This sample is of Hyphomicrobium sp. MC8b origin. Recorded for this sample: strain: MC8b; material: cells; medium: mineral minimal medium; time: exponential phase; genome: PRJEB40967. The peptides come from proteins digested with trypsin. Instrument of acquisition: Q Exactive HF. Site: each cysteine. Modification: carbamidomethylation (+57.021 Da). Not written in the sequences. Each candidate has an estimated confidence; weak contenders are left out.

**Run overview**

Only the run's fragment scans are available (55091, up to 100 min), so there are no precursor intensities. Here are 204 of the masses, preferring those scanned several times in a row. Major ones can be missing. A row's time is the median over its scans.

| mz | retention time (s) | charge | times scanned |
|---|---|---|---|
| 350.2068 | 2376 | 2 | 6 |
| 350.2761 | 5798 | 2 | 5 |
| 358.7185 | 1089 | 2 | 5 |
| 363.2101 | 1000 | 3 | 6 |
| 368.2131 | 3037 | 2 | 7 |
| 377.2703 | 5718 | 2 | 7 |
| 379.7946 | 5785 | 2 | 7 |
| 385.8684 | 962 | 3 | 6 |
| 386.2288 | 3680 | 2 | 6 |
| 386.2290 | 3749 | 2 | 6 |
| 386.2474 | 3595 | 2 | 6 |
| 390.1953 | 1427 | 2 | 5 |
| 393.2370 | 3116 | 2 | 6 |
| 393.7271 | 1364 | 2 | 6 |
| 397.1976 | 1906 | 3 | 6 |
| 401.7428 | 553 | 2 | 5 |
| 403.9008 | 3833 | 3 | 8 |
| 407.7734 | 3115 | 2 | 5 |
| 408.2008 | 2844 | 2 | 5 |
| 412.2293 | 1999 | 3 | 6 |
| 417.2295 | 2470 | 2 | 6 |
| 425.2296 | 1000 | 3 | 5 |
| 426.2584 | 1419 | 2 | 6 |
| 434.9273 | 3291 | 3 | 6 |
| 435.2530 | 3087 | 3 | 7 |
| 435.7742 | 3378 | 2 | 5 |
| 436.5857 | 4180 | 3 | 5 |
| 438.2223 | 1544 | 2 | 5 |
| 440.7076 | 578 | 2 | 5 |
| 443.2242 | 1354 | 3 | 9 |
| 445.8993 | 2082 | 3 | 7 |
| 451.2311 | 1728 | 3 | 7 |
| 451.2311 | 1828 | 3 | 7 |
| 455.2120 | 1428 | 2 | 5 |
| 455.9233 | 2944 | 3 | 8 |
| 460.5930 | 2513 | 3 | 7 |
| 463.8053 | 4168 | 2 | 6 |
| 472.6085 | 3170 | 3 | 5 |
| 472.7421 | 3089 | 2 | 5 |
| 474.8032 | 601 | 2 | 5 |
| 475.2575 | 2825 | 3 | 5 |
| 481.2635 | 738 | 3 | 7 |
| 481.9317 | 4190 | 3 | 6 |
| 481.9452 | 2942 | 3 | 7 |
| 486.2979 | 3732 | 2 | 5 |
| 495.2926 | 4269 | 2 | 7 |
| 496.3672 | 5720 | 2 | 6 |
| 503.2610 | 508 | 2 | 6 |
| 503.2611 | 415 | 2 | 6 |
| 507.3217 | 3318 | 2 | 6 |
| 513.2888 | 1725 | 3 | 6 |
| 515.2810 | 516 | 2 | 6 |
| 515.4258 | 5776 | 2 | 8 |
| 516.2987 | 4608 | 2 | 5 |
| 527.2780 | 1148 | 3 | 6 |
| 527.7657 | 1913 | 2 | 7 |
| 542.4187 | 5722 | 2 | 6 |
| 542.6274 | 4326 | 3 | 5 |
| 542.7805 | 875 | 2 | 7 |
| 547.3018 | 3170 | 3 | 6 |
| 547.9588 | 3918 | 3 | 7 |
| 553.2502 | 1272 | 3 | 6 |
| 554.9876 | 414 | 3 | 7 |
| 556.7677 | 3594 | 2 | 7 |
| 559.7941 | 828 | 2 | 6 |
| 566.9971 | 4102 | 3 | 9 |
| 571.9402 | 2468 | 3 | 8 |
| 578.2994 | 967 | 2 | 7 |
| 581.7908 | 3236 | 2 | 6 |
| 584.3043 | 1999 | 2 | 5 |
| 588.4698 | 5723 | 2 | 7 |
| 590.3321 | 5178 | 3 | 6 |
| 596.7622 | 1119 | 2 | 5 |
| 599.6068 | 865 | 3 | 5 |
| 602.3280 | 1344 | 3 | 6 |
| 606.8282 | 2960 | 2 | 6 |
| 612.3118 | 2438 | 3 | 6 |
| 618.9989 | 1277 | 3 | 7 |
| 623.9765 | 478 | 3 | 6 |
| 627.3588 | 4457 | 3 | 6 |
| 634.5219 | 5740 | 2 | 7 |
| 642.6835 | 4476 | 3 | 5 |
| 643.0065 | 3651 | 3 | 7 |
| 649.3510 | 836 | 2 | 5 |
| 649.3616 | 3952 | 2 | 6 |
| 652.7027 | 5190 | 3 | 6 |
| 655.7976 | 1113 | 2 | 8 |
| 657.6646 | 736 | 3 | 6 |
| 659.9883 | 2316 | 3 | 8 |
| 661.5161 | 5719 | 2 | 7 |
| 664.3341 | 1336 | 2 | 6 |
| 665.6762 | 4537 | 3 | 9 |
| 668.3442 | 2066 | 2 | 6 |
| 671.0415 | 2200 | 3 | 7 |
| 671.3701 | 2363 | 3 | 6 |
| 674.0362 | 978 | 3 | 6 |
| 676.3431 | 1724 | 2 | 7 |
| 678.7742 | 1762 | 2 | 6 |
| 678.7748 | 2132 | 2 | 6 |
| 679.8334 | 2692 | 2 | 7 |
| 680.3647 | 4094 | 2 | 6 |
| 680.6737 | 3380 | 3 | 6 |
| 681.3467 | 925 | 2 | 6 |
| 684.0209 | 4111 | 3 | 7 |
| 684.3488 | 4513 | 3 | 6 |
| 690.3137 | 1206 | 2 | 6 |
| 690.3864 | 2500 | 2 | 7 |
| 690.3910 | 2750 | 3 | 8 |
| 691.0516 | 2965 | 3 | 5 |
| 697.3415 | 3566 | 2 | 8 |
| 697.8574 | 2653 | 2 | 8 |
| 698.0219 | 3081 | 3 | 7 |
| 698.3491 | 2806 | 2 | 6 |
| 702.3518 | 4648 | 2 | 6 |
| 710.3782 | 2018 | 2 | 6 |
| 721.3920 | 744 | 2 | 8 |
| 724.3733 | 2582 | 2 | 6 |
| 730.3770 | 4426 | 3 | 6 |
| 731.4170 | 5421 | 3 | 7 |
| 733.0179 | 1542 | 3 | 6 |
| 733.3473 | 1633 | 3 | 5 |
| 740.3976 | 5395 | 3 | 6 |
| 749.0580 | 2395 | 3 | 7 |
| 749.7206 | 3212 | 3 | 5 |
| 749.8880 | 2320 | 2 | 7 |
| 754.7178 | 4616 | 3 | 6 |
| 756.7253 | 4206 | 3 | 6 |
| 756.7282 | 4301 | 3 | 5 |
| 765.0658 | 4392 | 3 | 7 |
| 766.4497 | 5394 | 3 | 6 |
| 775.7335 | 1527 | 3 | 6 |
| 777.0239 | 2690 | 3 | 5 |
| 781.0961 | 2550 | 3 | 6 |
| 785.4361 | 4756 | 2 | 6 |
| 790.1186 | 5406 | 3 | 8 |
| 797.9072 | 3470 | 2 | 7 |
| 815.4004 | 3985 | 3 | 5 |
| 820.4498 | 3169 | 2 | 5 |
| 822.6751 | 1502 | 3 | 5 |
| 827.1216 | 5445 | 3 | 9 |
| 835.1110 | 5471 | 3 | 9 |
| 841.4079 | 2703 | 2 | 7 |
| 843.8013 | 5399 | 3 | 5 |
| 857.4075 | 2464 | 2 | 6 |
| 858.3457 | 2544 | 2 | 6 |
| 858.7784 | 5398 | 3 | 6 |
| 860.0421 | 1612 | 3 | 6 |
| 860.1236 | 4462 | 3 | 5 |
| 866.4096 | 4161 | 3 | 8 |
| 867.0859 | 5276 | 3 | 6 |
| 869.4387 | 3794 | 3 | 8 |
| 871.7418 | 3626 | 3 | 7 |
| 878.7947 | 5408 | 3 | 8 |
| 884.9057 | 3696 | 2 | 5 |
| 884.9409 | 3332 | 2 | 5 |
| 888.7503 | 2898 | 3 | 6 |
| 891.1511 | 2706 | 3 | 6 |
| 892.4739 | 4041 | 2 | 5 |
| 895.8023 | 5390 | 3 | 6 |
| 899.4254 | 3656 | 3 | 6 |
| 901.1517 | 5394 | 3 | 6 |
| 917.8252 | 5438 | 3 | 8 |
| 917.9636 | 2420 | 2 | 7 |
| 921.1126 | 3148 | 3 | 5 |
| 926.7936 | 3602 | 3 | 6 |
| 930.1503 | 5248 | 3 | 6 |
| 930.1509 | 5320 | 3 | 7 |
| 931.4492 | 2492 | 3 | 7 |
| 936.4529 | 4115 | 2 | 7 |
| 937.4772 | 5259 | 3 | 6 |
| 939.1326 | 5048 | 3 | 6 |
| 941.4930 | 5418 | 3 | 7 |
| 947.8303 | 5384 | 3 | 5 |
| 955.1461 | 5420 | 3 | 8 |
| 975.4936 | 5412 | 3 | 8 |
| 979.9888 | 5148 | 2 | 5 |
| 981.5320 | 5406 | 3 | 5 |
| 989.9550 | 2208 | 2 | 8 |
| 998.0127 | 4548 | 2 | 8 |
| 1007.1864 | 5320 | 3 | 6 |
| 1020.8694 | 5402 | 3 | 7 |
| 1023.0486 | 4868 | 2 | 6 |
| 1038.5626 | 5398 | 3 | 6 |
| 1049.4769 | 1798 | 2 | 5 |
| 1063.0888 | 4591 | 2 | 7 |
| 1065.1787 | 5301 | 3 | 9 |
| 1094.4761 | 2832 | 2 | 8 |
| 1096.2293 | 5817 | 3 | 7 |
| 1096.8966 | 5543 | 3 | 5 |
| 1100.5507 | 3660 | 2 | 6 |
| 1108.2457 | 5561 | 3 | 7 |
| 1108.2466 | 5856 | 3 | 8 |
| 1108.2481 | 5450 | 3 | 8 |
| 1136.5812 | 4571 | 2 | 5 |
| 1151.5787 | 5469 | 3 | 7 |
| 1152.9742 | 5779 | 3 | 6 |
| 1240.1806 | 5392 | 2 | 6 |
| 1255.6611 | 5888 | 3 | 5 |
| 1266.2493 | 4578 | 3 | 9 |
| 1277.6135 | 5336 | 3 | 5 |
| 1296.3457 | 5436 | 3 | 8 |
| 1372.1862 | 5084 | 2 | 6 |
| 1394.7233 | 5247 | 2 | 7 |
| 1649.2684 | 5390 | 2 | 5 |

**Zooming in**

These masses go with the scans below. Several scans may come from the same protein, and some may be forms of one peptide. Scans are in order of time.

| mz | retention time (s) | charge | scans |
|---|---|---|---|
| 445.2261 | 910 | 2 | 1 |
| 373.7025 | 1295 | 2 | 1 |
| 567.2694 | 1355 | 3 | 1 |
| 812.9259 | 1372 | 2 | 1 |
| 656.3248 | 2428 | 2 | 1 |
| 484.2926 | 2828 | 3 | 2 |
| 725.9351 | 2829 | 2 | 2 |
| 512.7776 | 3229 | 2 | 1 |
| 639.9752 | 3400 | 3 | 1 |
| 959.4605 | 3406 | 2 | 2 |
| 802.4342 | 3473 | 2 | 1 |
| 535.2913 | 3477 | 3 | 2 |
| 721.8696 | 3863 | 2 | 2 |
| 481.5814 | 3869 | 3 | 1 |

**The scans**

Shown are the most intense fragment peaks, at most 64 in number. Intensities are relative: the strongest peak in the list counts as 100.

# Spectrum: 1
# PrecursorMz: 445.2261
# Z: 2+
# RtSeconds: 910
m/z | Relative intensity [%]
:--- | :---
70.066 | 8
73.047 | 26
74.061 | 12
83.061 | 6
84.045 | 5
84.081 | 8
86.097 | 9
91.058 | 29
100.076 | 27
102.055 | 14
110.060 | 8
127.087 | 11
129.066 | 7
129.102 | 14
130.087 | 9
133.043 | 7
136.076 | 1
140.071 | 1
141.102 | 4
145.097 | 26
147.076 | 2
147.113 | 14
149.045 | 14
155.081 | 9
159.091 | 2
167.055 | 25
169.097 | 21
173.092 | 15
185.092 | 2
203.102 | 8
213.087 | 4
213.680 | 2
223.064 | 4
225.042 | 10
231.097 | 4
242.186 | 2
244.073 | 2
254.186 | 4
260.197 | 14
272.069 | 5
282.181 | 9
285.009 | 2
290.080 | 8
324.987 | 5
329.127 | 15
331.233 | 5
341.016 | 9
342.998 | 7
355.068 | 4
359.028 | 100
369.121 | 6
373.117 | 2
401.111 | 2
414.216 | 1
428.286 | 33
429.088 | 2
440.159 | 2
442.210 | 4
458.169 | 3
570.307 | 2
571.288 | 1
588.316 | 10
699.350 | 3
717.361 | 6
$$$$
Annotation: 147.113 = y1 +K | 260.197 = y2 +I | 331.233 = y3 +A | 428.286 = y4 +P | 588.316 = y5 +C | 717.361 = y6 +E | 173.092 = b2 +AT | 129.102 = y1-H2O | 130.087 = y1-NH3 | 242.186 = y2-H2O | 571.288 = y5-NH3 | 699.350 = y6-H2O | 155.081 = b2-H2O | 145.097 = a2 | 282.181 = int(PAI) | 329.127 = int(CPA) | 442.210 = int(CPAI) | 458.169 = int(ECPA) | 70.066 = imm(P) | 74.061 = imm(T) | 84.045 = imm(E-H2O) | 84.081 = imm(K-NH3) | 86.097 = imm(L/I) | 102.055 = imm(E) | 133.043 = imm(C(cam))
Match: ATECPAIK
How sure: 99%

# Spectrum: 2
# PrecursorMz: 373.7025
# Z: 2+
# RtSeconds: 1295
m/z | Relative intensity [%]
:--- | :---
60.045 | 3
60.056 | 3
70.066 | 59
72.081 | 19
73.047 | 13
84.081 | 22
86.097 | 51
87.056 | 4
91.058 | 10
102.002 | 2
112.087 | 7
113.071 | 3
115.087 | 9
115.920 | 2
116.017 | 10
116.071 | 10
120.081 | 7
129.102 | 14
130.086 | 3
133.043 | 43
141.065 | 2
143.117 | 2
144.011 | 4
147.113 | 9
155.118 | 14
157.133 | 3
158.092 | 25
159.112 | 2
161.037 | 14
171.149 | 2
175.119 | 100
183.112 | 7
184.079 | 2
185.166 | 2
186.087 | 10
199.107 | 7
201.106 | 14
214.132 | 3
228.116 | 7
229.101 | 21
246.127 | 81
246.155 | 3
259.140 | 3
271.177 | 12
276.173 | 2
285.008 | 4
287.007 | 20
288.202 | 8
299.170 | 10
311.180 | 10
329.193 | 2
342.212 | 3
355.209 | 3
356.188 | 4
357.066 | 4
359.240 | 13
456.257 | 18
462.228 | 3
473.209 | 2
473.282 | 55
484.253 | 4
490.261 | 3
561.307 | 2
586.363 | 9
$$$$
Annotation: 175.119 = y1 +R | 288.202 = y2 +L | 473.282 = y5 +GAG | 586.363 = y6 +L | 158.092 = y1-NH3 | 271.177 = y2-NH3 | 456.257 = y5-NH3 | 133.043 = a1 | 246.127 = a2 | 186.087 = int(GAG) | 299.170 = int(LGAG) | 86.097 = imm(L/I) | 112.087 = imm(R-NH3)
Match: CLGAGLR
How sure: 50%
Other contenders: CLGGALR (prob. 5%)
The peaks leave doubt about the order of one residue pair.

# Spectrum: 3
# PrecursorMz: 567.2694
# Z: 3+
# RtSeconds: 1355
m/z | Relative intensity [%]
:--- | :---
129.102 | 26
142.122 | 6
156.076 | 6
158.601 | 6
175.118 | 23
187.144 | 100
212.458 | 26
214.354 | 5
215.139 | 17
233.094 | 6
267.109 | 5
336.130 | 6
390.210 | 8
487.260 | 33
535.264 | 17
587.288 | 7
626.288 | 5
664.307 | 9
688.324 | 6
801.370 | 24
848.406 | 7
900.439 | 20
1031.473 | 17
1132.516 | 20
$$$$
Annotation: -
Match: no confident match

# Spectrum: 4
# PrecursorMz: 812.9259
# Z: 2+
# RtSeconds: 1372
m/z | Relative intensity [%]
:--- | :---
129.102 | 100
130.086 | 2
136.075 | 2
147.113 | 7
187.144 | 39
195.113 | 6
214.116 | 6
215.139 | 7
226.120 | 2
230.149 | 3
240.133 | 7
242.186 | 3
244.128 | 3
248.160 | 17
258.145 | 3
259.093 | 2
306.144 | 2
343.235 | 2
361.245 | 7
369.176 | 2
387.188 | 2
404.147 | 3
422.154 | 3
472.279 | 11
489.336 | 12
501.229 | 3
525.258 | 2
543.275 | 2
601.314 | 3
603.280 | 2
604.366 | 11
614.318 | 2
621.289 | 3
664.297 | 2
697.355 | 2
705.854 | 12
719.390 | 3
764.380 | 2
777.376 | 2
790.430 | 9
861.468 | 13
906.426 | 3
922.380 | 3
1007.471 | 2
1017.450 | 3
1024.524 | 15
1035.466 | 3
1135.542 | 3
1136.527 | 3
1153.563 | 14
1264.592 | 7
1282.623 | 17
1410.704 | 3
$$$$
Annotation: -
Match: no peptide assigned

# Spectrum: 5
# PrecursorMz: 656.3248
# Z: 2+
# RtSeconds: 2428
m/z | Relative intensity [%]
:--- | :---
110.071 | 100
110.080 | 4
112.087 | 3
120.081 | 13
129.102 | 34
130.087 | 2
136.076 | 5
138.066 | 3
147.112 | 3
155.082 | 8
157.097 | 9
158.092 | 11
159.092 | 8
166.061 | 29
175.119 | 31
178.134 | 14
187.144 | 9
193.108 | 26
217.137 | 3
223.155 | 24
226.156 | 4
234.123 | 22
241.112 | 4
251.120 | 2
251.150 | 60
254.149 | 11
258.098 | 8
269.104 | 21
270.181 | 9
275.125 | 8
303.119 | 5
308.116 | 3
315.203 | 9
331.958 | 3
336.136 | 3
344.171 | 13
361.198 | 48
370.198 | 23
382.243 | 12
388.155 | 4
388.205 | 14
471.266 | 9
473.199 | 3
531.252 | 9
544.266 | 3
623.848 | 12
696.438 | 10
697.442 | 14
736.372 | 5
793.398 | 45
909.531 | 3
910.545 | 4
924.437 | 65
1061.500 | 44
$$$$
Annotation: -
Match: no confident match

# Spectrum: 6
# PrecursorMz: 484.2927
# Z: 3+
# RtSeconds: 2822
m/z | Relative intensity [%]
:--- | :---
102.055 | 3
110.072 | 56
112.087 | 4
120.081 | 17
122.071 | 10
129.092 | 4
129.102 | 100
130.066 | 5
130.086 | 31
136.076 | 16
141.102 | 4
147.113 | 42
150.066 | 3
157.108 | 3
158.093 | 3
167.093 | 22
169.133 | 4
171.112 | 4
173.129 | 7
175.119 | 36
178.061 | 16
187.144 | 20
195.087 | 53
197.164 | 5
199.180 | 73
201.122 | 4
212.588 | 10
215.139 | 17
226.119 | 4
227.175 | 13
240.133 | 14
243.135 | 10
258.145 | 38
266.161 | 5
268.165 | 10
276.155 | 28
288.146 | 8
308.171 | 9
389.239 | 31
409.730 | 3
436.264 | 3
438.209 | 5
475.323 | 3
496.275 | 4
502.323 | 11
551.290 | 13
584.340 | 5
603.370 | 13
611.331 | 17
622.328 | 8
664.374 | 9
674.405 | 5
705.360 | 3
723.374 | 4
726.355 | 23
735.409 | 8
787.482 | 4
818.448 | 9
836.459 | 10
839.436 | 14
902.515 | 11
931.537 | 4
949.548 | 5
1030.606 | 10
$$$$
Annotation: -
Match: unidentified

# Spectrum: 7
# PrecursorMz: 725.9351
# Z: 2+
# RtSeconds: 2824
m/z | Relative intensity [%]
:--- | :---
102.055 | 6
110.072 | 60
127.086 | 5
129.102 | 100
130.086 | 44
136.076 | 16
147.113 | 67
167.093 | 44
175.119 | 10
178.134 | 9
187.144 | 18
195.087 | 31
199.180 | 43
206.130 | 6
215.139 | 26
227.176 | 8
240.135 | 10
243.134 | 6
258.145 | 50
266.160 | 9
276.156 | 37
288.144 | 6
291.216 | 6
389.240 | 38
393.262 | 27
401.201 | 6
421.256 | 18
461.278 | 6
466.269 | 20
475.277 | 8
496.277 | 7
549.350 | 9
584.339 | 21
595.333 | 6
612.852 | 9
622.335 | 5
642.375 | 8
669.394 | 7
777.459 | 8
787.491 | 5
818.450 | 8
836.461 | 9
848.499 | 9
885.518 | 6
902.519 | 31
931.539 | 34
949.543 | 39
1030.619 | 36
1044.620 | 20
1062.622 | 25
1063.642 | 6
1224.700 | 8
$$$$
Annotation: -
Match: unidentified

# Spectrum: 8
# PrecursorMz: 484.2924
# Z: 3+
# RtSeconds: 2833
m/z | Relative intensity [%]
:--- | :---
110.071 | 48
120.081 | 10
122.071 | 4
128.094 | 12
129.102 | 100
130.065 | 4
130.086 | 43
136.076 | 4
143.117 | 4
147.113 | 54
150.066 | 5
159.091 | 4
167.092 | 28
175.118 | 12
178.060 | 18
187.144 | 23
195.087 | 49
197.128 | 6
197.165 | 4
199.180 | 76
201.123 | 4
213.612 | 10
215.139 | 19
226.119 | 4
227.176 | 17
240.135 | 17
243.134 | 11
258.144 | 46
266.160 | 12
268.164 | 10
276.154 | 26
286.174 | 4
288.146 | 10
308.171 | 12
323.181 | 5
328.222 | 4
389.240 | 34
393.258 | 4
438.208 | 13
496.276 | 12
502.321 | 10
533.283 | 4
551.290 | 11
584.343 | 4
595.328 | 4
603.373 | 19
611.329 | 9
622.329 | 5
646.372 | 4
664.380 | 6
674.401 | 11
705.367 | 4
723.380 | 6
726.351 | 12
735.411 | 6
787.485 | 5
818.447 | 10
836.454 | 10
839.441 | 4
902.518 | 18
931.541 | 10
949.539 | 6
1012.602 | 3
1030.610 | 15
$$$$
Annotation: -
Match: no peptide assigned

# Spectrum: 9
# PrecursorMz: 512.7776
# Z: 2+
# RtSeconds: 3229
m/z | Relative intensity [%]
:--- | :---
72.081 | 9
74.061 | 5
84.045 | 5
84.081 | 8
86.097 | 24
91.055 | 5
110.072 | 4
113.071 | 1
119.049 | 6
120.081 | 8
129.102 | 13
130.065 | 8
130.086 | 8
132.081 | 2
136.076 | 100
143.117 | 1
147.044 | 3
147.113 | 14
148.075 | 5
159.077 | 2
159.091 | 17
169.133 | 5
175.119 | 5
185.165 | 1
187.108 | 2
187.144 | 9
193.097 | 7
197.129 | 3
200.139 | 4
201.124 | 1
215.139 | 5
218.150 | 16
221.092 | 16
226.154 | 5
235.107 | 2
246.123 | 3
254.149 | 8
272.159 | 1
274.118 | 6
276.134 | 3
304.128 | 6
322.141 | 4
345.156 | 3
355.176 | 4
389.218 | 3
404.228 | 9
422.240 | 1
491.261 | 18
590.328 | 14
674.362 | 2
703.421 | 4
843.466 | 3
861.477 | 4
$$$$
Annotation: 147.113 = y1 +K | 218.150 = y2 +A | 404.228 = y3 +W | 491.261 = y4 +S | 590.328 = y5 +V | 861.477 = y8 +GTL | 221.092 = b2 +YG | 322.141 = b3 +T | 129.102 = y1-H2O | 130.086 = y1-NH3 | 200.139 = y2-H2O | 201.124 = y2-NH3 | 843.466 = y8-H2O | 422.240 = y8-H2O(2+) | 304.128 = b3-H2O | 193.097 = a2 | 159.077 = int(GT) | 187.108 = int(VS) | 187.144 = int(TL-CO) | 197.129 = int(TL-H2O) | 215.139 = int(TL) | 246.123 = int(SW-CO) | 254.149 = int(GTL-H2O) | 272.159 = int(GTL) | 274.118 = int(SW) | 345.156 = int(SWA) | 72.081 = imm(V) | 74.061 = imm(T) | 84.081 = imm(K-NH3) | 86.097 = imm(L/I) | 136.076 = imm(Y) | 159.091 = imm(W)
Match: YGTLVSWAK
How sure: 99%

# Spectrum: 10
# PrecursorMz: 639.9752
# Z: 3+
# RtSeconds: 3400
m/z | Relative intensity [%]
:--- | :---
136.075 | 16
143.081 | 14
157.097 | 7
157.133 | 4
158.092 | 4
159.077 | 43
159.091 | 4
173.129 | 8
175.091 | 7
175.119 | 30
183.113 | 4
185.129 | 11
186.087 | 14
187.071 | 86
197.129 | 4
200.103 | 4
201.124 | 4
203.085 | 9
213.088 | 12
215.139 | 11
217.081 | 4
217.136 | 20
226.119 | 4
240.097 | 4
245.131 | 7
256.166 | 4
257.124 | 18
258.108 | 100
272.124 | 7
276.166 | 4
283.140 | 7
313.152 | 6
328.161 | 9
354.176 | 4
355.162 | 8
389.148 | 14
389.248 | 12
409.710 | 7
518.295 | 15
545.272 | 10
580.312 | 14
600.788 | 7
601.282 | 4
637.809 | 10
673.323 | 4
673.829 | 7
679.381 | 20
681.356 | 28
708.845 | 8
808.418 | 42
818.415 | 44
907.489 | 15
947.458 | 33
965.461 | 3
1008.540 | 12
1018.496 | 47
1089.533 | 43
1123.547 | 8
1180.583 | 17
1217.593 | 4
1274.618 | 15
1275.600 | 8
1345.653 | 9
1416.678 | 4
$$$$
Annotation: 175.119 = y1 +R | 276.166 = y2 +T | 389.248 = y3 +I | 518.295 = y4 +E | 681.356 = y5 +Y | 818.415 = y6 +H | 409.710 = y6(2+) | 947.458 = y7 +E | 1018.496 = y8 +A | 1089.533 = y9 +A | 545.272 = y9(2+) | 1217.593 = y10 +Q | 1274.618 = y11 +G | 637.809 = y11(2+) | 1345.653 = y12 +A | 673.323 = y12(2+) | 1416.678 = y13 +A | 708.845 = y13(2+) | 187.071 = b2 +DA | 258.108 = b3 +A | 389.148 = b4 +M | 158.092 = y1-NH3 | 600.788 = y10-NH3(2+) | 240.097 = b3-H2O | 159.077 = a2 | 143.081 = int(AA) | 157.133 = int(IA-CO) | 175.091 = int(AM-CO) | 185.129 = int(IA) | 186.087 = int(GQ) | 197.129 = int(IT-H2O) | 200.103 = int(QA) | 203.085 = int(AM) | 215.139 = int(IT) | 217.136 = int(MI-CO) | 245.131 = int(MI) | 256.166 = int(IAA) | 257.124 = int(AGQ) | 328.161 = int(AAGQ) | 136.075 = imm(Y)
Match: DAAMIAAGQAAEHYEITR
How sure: 99%
Further peaks fit a co-eluting peptide: VGDTVEVYLER/2 at m/z 640.33, with 157.097 = b2 | 272.124 = b3 | 580.312 = y4 | 601.282 = b6 | 679.381 = y5 | 808.418 = y6 | 907.489 = y7 | 1008.540 = y8 | 1180.583 = y10

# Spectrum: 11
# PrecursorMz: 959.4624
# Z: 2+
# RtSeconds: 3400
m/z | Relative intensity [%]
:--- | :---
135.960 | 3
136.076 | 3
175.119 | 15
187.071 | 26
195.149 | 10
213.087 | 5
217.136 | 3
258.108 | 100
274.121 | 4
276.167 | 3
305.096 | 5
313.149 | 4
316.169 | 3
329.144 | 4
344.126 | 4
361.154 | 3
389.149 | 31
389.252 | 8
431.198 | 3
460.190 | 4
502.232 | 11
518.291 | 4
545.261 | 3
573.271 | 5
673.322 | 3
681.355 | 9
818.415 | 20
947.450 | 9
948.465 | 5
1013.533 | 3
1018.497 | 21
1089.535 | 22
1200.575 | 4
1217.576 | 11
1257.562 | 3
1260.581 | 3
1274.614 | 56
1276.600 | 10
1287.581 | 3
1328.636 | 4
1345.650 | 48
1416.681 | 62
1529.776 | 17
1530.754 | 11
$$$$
Same neutral mass as scan 10, in a different charge state and at about the same time. Recurring here: that scan's y6, y7, y8, y9, y11, y12, y12(2+) and y13.
Annotation: 175.119 = y1 +R | 276.167 = y2 +T | 389.252 = y3 +I | 518.291 = y4 +E | 681.355 = y5 +Y | 818.415 = y6 +H | 947.450 = y7 +E | 1018.497 = y8 +A | 1089.535 = y9 +A | 1274.614 = y11 +GQ | 1345.650 = y12 +A | 673.322 = y12(2+) | 1416.681 = y13 +A | 1529.776 = y14 +I | 187.071 = b2 +DA | 258.108 = b3 +A | 389.149 = b4 +M | 502.232 = b5 +I | 573.271 = b6 +A | 1200.575 = y10-NH3 | 1328.636 = y12-NH3 | 361.154 = a4 | 274.121 = int(AAM) | 316.169 = int(AMI) | 136.076 = imm(Y)
Match: DAAMIAAGQAAEHYEITR
How sure: 99%

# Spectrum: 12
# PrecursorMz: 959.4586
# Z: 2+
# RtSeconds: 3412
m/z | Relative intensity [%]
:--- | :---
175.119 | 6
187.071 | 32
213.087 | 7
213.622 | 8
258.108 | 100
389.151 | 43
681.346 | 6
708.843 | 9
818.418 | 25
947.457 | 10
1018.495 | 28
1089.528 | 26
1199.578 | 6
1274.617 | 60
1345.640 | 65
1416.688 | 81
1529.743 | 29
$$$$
Same neutral mass as scan 10, at another charge and at about the same time. Shared peaks include that scan's y6, y7, y8, y9, y11, y12, y13 and y13(2+).
Annotation: 175.119 = y1 +R | 681.346 = y5 | 818.418 = y6 +H | 947.457 = y7 +E | 1018.495 = y8 +A | 1089.528 = y9 +A | 1274.617 = y11 +GQ | 1345.640 = y12 +A | 1416.688 = y13 +A | 708.843 = y13(2+) | 1529.743 = y14 +I | 187.071 = b2 +DA | 258.108 = b3 +A | 389.151 = b4 +M | 1199.578 = y10-H2O
Match: DAAMIAAGQAAEHYEITR
How sure: 99%

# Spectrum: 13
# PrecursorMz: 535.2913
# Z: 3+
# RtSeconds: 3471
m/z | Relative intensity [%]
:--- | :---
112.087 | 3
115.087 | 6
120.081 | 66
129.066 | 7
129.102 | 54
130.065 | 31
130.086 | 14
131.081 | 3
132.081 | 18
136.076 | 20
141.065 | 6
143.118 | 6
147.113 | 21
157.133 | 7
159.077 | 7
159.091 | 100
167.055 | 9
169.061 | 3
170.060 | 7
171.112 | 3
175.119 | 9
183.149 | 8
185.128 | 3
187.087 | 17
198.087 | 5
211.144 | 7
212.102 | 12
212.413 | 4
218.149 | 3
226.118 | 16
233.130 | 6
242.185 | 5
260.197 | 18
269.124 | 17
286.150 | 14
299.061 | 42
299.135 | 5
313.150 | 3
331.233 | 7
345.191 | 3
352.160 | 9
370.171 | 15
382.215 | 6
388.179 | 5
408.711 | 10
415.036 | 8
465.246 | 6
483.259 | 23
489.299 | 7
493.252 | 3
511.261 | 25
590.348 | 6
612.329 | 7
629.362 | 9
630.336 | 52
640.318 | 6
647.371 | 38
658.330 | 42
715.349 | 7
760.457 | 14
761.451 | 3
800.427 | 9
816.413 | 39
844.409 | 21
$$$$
Annotation: 147.113 = y1 +K | 260.197 = y2 +L | 331.233 = y3 +A | 489.299 = y5 +GT | 590.348 = y6 +T | 647.371 = y7 +G | 760.457 = y8 +I | 286.150 = b2 +ER | 511.261 = b4 +PQ | 658.330 = b5 +F | 844.409 = b6 +W | 129.102 = y1-H2O | 130.086 = y1-NH3 | 242.185 = y2-H2O | 629.362 = y7-H2O | 269.124 = b2-NH3 | 493.252 = b4-H2O | 640.318 = b5-H2O | 630.336 = a5 | 816.413 = a6 | 131.081 = int(GT-CO) | 141.065 = int(GT-H2O) | 143.118 = int(IG-CO) | 157.133 = int(AL-CO) | 159.077 = int(GT) | 171.112 = int(IG) | 185.128 = int(AL) | 226.118 = int(PQ) | 112.087 = imm(R-NH3) | 120.081 = imm(F) | 159.091 = imm(W)
Match: ERPQFWIGTGTALK
How sure: 99%

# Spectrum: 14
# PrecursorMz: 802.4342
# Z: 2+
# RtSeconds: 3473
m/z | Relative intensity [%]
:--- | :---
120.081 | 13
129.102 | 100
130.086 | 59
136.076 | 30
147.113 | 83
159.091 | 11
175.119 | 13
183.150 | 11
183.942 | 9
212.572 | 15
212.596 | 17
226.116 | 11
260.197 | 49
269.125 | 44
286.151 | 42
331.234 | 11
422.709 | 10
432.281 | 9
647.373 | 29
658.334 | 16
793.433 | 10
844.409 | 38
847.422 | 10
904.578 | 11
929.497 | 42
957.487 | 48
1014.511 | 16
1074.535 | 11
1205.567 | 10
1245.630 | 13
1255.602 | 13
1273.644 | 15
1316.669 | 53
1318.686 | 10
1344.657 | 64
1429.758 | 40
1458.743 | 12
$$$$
Same neutral mass as scan 13, in a different charge state and at about the same time. Shared peaks include that scan's b2, b5, b6, y1, y2, y3 and y7.
Annotation: 147.113 = y1 +K | 260.197 = y2 +L | 331.234 = y3 +A | 432.281 = y4 +T | 647.373 = y7 +GTG | 286.151 = b2 +ER | 658.334 = b5 +PQF | 844.409 = b6 +W | 957.487 = b7 +I | 1014.511 = b8 +G | 1273.644 = b11 +TGT | 1344.657 = b12 +A | 129.102 = y1-H2O | 130.086 = y1-NH3 | 269.125 = b2-NH3 | 929.497 = a7 | 1245.630 = a11 | 1316.669 = a12 | 793.433 = precursor-H2O(2+) | 226.116 = int(PQ) | 120.081 = imm(F) | 159.091 = imm(W)
Match: ERPQFWIGTGTALK
How sure: 99%

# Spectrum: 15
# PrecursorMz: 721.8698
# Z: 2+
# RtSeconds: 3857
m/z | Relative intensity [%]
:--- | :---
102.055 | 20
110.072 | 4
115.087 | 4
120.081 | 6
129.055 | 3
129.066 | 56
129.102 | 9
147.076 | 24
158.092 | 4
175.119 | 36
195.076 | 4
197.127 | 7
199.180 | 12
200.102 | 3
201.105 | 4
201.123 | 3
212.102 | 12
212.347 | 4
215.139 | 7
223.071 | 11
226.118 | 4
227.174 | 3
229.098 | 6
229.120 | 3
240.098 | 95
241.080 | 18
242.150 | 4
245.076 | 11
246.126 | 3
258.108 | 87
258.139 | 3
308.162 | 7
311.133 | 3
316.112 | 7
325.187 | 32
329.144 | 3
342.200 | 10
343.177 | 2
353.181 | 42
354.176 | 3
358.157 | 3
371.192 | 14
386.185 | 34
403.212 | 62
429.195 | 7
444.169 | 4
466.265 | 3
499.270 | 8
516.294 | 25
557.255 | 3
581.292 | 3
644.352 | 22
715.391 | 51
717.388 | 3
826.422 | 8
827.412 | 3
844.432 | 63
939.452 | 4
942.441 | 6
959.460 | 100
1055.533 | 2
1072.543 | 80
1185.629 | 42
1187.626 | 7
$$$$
Annotation: 175.119 = y1 +R | 403.212 = y3 +PM | 516.294 = y4 +L | 644.352 = y5 +Q | 715.391 = y6 +A | 844.432 = y7 +E | 959.460 = y8 +D | 1072.543 = y9 +I | 1185.629 = y10 +I | 258.108 = b2 +EQ | 371.192 = b3 +I | 158.092 = y1-NH3 | 386.185 = y3-NH3 | 499.270 = y4-NH3 | 826.422 = y7-H2O | 827.412 = y7-NH3 | 942.441 = y8-NH3 | 240.098 = b2-H2O | 241.080 = b2-NH3 | 353.181 = b3-H2O | 466.265 = b4-H2O | 581.292 = b5-H2O | 102.055 = a1 | 199.180 = int(II-CO) | 200.102 = int(AQ) | 201.105 = int(PM-CO) | 227.174 = int(II) | 229.098 = int(PM) | 242.150 = int(QI) | 245.076 = int(DE) | 311.133 = int(EAQ-H2O) | 316.112 = int(DEA) | 329.144 = int(EAQ) | 342.200 = int(IID) | 358.157 = int(IDE) | 429.195 = int(IDEA) | 444.169 = int(DEAQ)
Match: EQIIDEAQLPMR
How sure: 99%

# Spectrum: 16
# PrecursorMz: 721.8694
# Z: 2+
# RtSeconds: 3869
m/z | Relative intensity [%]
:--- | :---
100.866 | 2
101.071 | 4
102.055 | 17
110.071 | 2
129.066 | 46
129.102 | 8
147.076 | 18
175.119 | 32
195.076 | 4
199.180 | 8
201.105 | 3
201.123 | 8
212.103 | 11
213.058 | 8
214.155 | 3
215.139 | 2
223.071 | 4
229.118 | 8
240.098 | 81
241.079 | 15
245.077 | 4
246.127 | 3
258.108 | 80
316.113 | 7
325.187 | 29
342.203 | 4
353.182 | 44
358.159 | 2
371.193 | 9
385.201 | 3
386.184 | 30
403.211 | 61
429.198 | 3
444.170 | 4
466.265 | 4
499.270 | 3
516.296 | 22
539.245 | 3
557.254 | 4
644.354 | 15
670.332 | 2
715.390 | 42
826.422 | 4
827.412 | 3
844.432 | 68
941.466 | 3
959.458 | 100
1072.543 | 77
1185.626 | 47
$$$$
The same precursor as scan 15 and at about the same time. The peaks in common include that scan's y3, y4, y5, y6, y7, y8, y9 and y10.
Annotation: 175.119 = y1 +R | 403.211 = y3 +PM | 516.296 = y4 +L | 644.354 = y5 +Q | 715.390 = y6 +A | 844.432 = y7 +E | 959.458 = y8 +D | 1072.543 = y9 +I | 1185.626 = y10 +I | 258.108 = b2 +EQ | 371.193 = b3 +I | 385.201 = y3-H2O | 386.184 = y3-NH3 | 499.270 = y4-NH3 | 826.422 = y7-H2O | 827.412 = y7-NH3 | 240.098 = b2-H2O | 241.079 = b2-NH3 | 353.182 = b3-H2O | 466.265 = b4-H2O | 102.055 = a1 | 201.123 = int(ID-CO) | 229.118 = int(ID) | 245.077 = int(DE) | 316.113 = int(DEA) | 342.203 = int(IID) | 358.159 = int(IDE) | 429.198 = int(IDEA) | 444.170 = int(DEAQ) | 101.071 = imm(Q)
Match: EQIIDEAQLPMR
How sure: 99%

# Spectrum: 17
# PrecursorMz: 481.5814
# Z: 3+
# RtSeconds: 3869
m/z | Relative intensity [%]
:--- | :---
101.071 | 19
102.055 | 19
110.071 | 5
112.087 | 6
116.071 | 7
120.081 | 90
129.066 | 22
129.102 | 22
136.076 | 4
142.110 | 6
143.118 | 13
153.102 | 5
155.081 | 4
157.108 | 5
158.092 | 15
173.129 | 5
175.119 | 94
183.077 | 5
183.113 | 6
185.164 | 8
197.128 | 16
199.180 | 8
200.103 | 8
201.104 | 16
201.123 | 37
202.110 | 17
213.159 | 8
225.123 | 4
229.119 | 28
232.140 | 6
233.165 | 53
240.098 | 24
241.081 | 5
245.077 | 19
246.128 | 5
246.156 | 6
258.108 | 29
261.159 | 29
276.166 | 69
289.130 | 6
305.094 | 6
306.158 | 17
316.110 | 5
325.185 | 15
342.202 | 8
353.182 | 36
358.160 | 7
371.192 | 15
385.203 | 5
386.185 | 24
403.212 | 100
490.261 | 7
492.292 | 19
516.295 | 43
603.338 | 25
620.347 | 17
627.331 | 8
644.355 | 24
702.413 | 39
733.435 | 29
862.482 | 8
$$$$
Same neutral mass as scan 16, at another charge and at about the same time. Shared peaks include that scan's b2, b3, y1, y3, y4 and y5.
Annotation: 175.119 = y1 +R | 306.158 = y2 +M | 403.212 = y3 +P | 202.110 = y3(2+) | 516.295 = y4 +L | 644.355 = y5 +Q | 258.108 = b2 +EQ | 371.192 = b3 +I | 157.108 = y1-H2O | 158.092 = y1-NH3 | 289.130 = y2-NH3 | 385.203 = y3-H2O | 386.185 = y3-NH3 | 627.331 = y5-NH3 | 240.098 = b2-H2O | 241.081 = b2-NH3 | 353.182 = b3-H2O | 102.055 = a1 | 342.202 = int(IID) | 358.160 = int(IDE) | 101.071 = imm(Q) | 112.087 = imm(R-NH3)
Match: EQIIDEAQLPMR
How sure: 99%

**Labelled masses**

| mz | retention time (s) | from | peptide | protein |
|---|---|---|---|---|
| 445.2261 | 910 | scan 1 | ATECPAIK | Uncharacterized protein (N0B4B2) |
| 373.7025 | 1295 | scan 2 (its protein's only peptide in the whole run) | CLGAGLR (only a guess) | GntR family transcriptional regulator (N0B9U4), if the peptide is right (rests on one peptide) |
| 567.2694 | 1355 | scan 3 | unknown | - |
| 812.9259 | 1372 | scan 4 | unknown | - |
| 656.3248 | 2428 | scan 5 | unknown | - |
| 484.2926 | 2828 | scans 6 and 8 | unknown | - |
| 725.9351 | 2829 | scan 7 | unknown | - |
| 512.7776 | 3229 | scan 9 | YGTLVSWAK | Uncharacterized protein (N0B4B2) |
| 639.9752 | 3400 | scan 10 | DAAMIAAGQAAEHYEITR | Uncharacterized protein (N0B4B2) |
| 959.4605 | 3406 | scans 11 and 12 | DAAMIAAGQAAEHYEITR | Uncharacterized protein (N0B4B2) |
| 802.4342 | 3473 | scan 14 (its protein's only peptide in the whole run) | ERPQFWIGTGTALK | Predicted lactoylglutathione lyase (A0A1I7NSN3) (rests on one peptide) |
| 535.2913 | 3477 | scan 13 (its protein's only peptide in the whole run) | ERPQFWIGTGTALK | Predicted lactoylglutathione lyase (A0A1I7NSN3) (rests on one peptide) |
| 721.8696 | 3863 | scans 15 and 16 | EQIIDEAQLPMR | - |
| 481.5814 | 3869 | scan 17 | EQIIDEAQLPMR | - |

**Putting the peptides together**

- Scans 1, 9, 10, 11 and 12: 3 peptides of Uncharacterized protein (HYPDE_33483, N0B4B2, Hyphomicrobium denitrificans). These scans cover residues 71-78 and 98-124 of its 162 residues.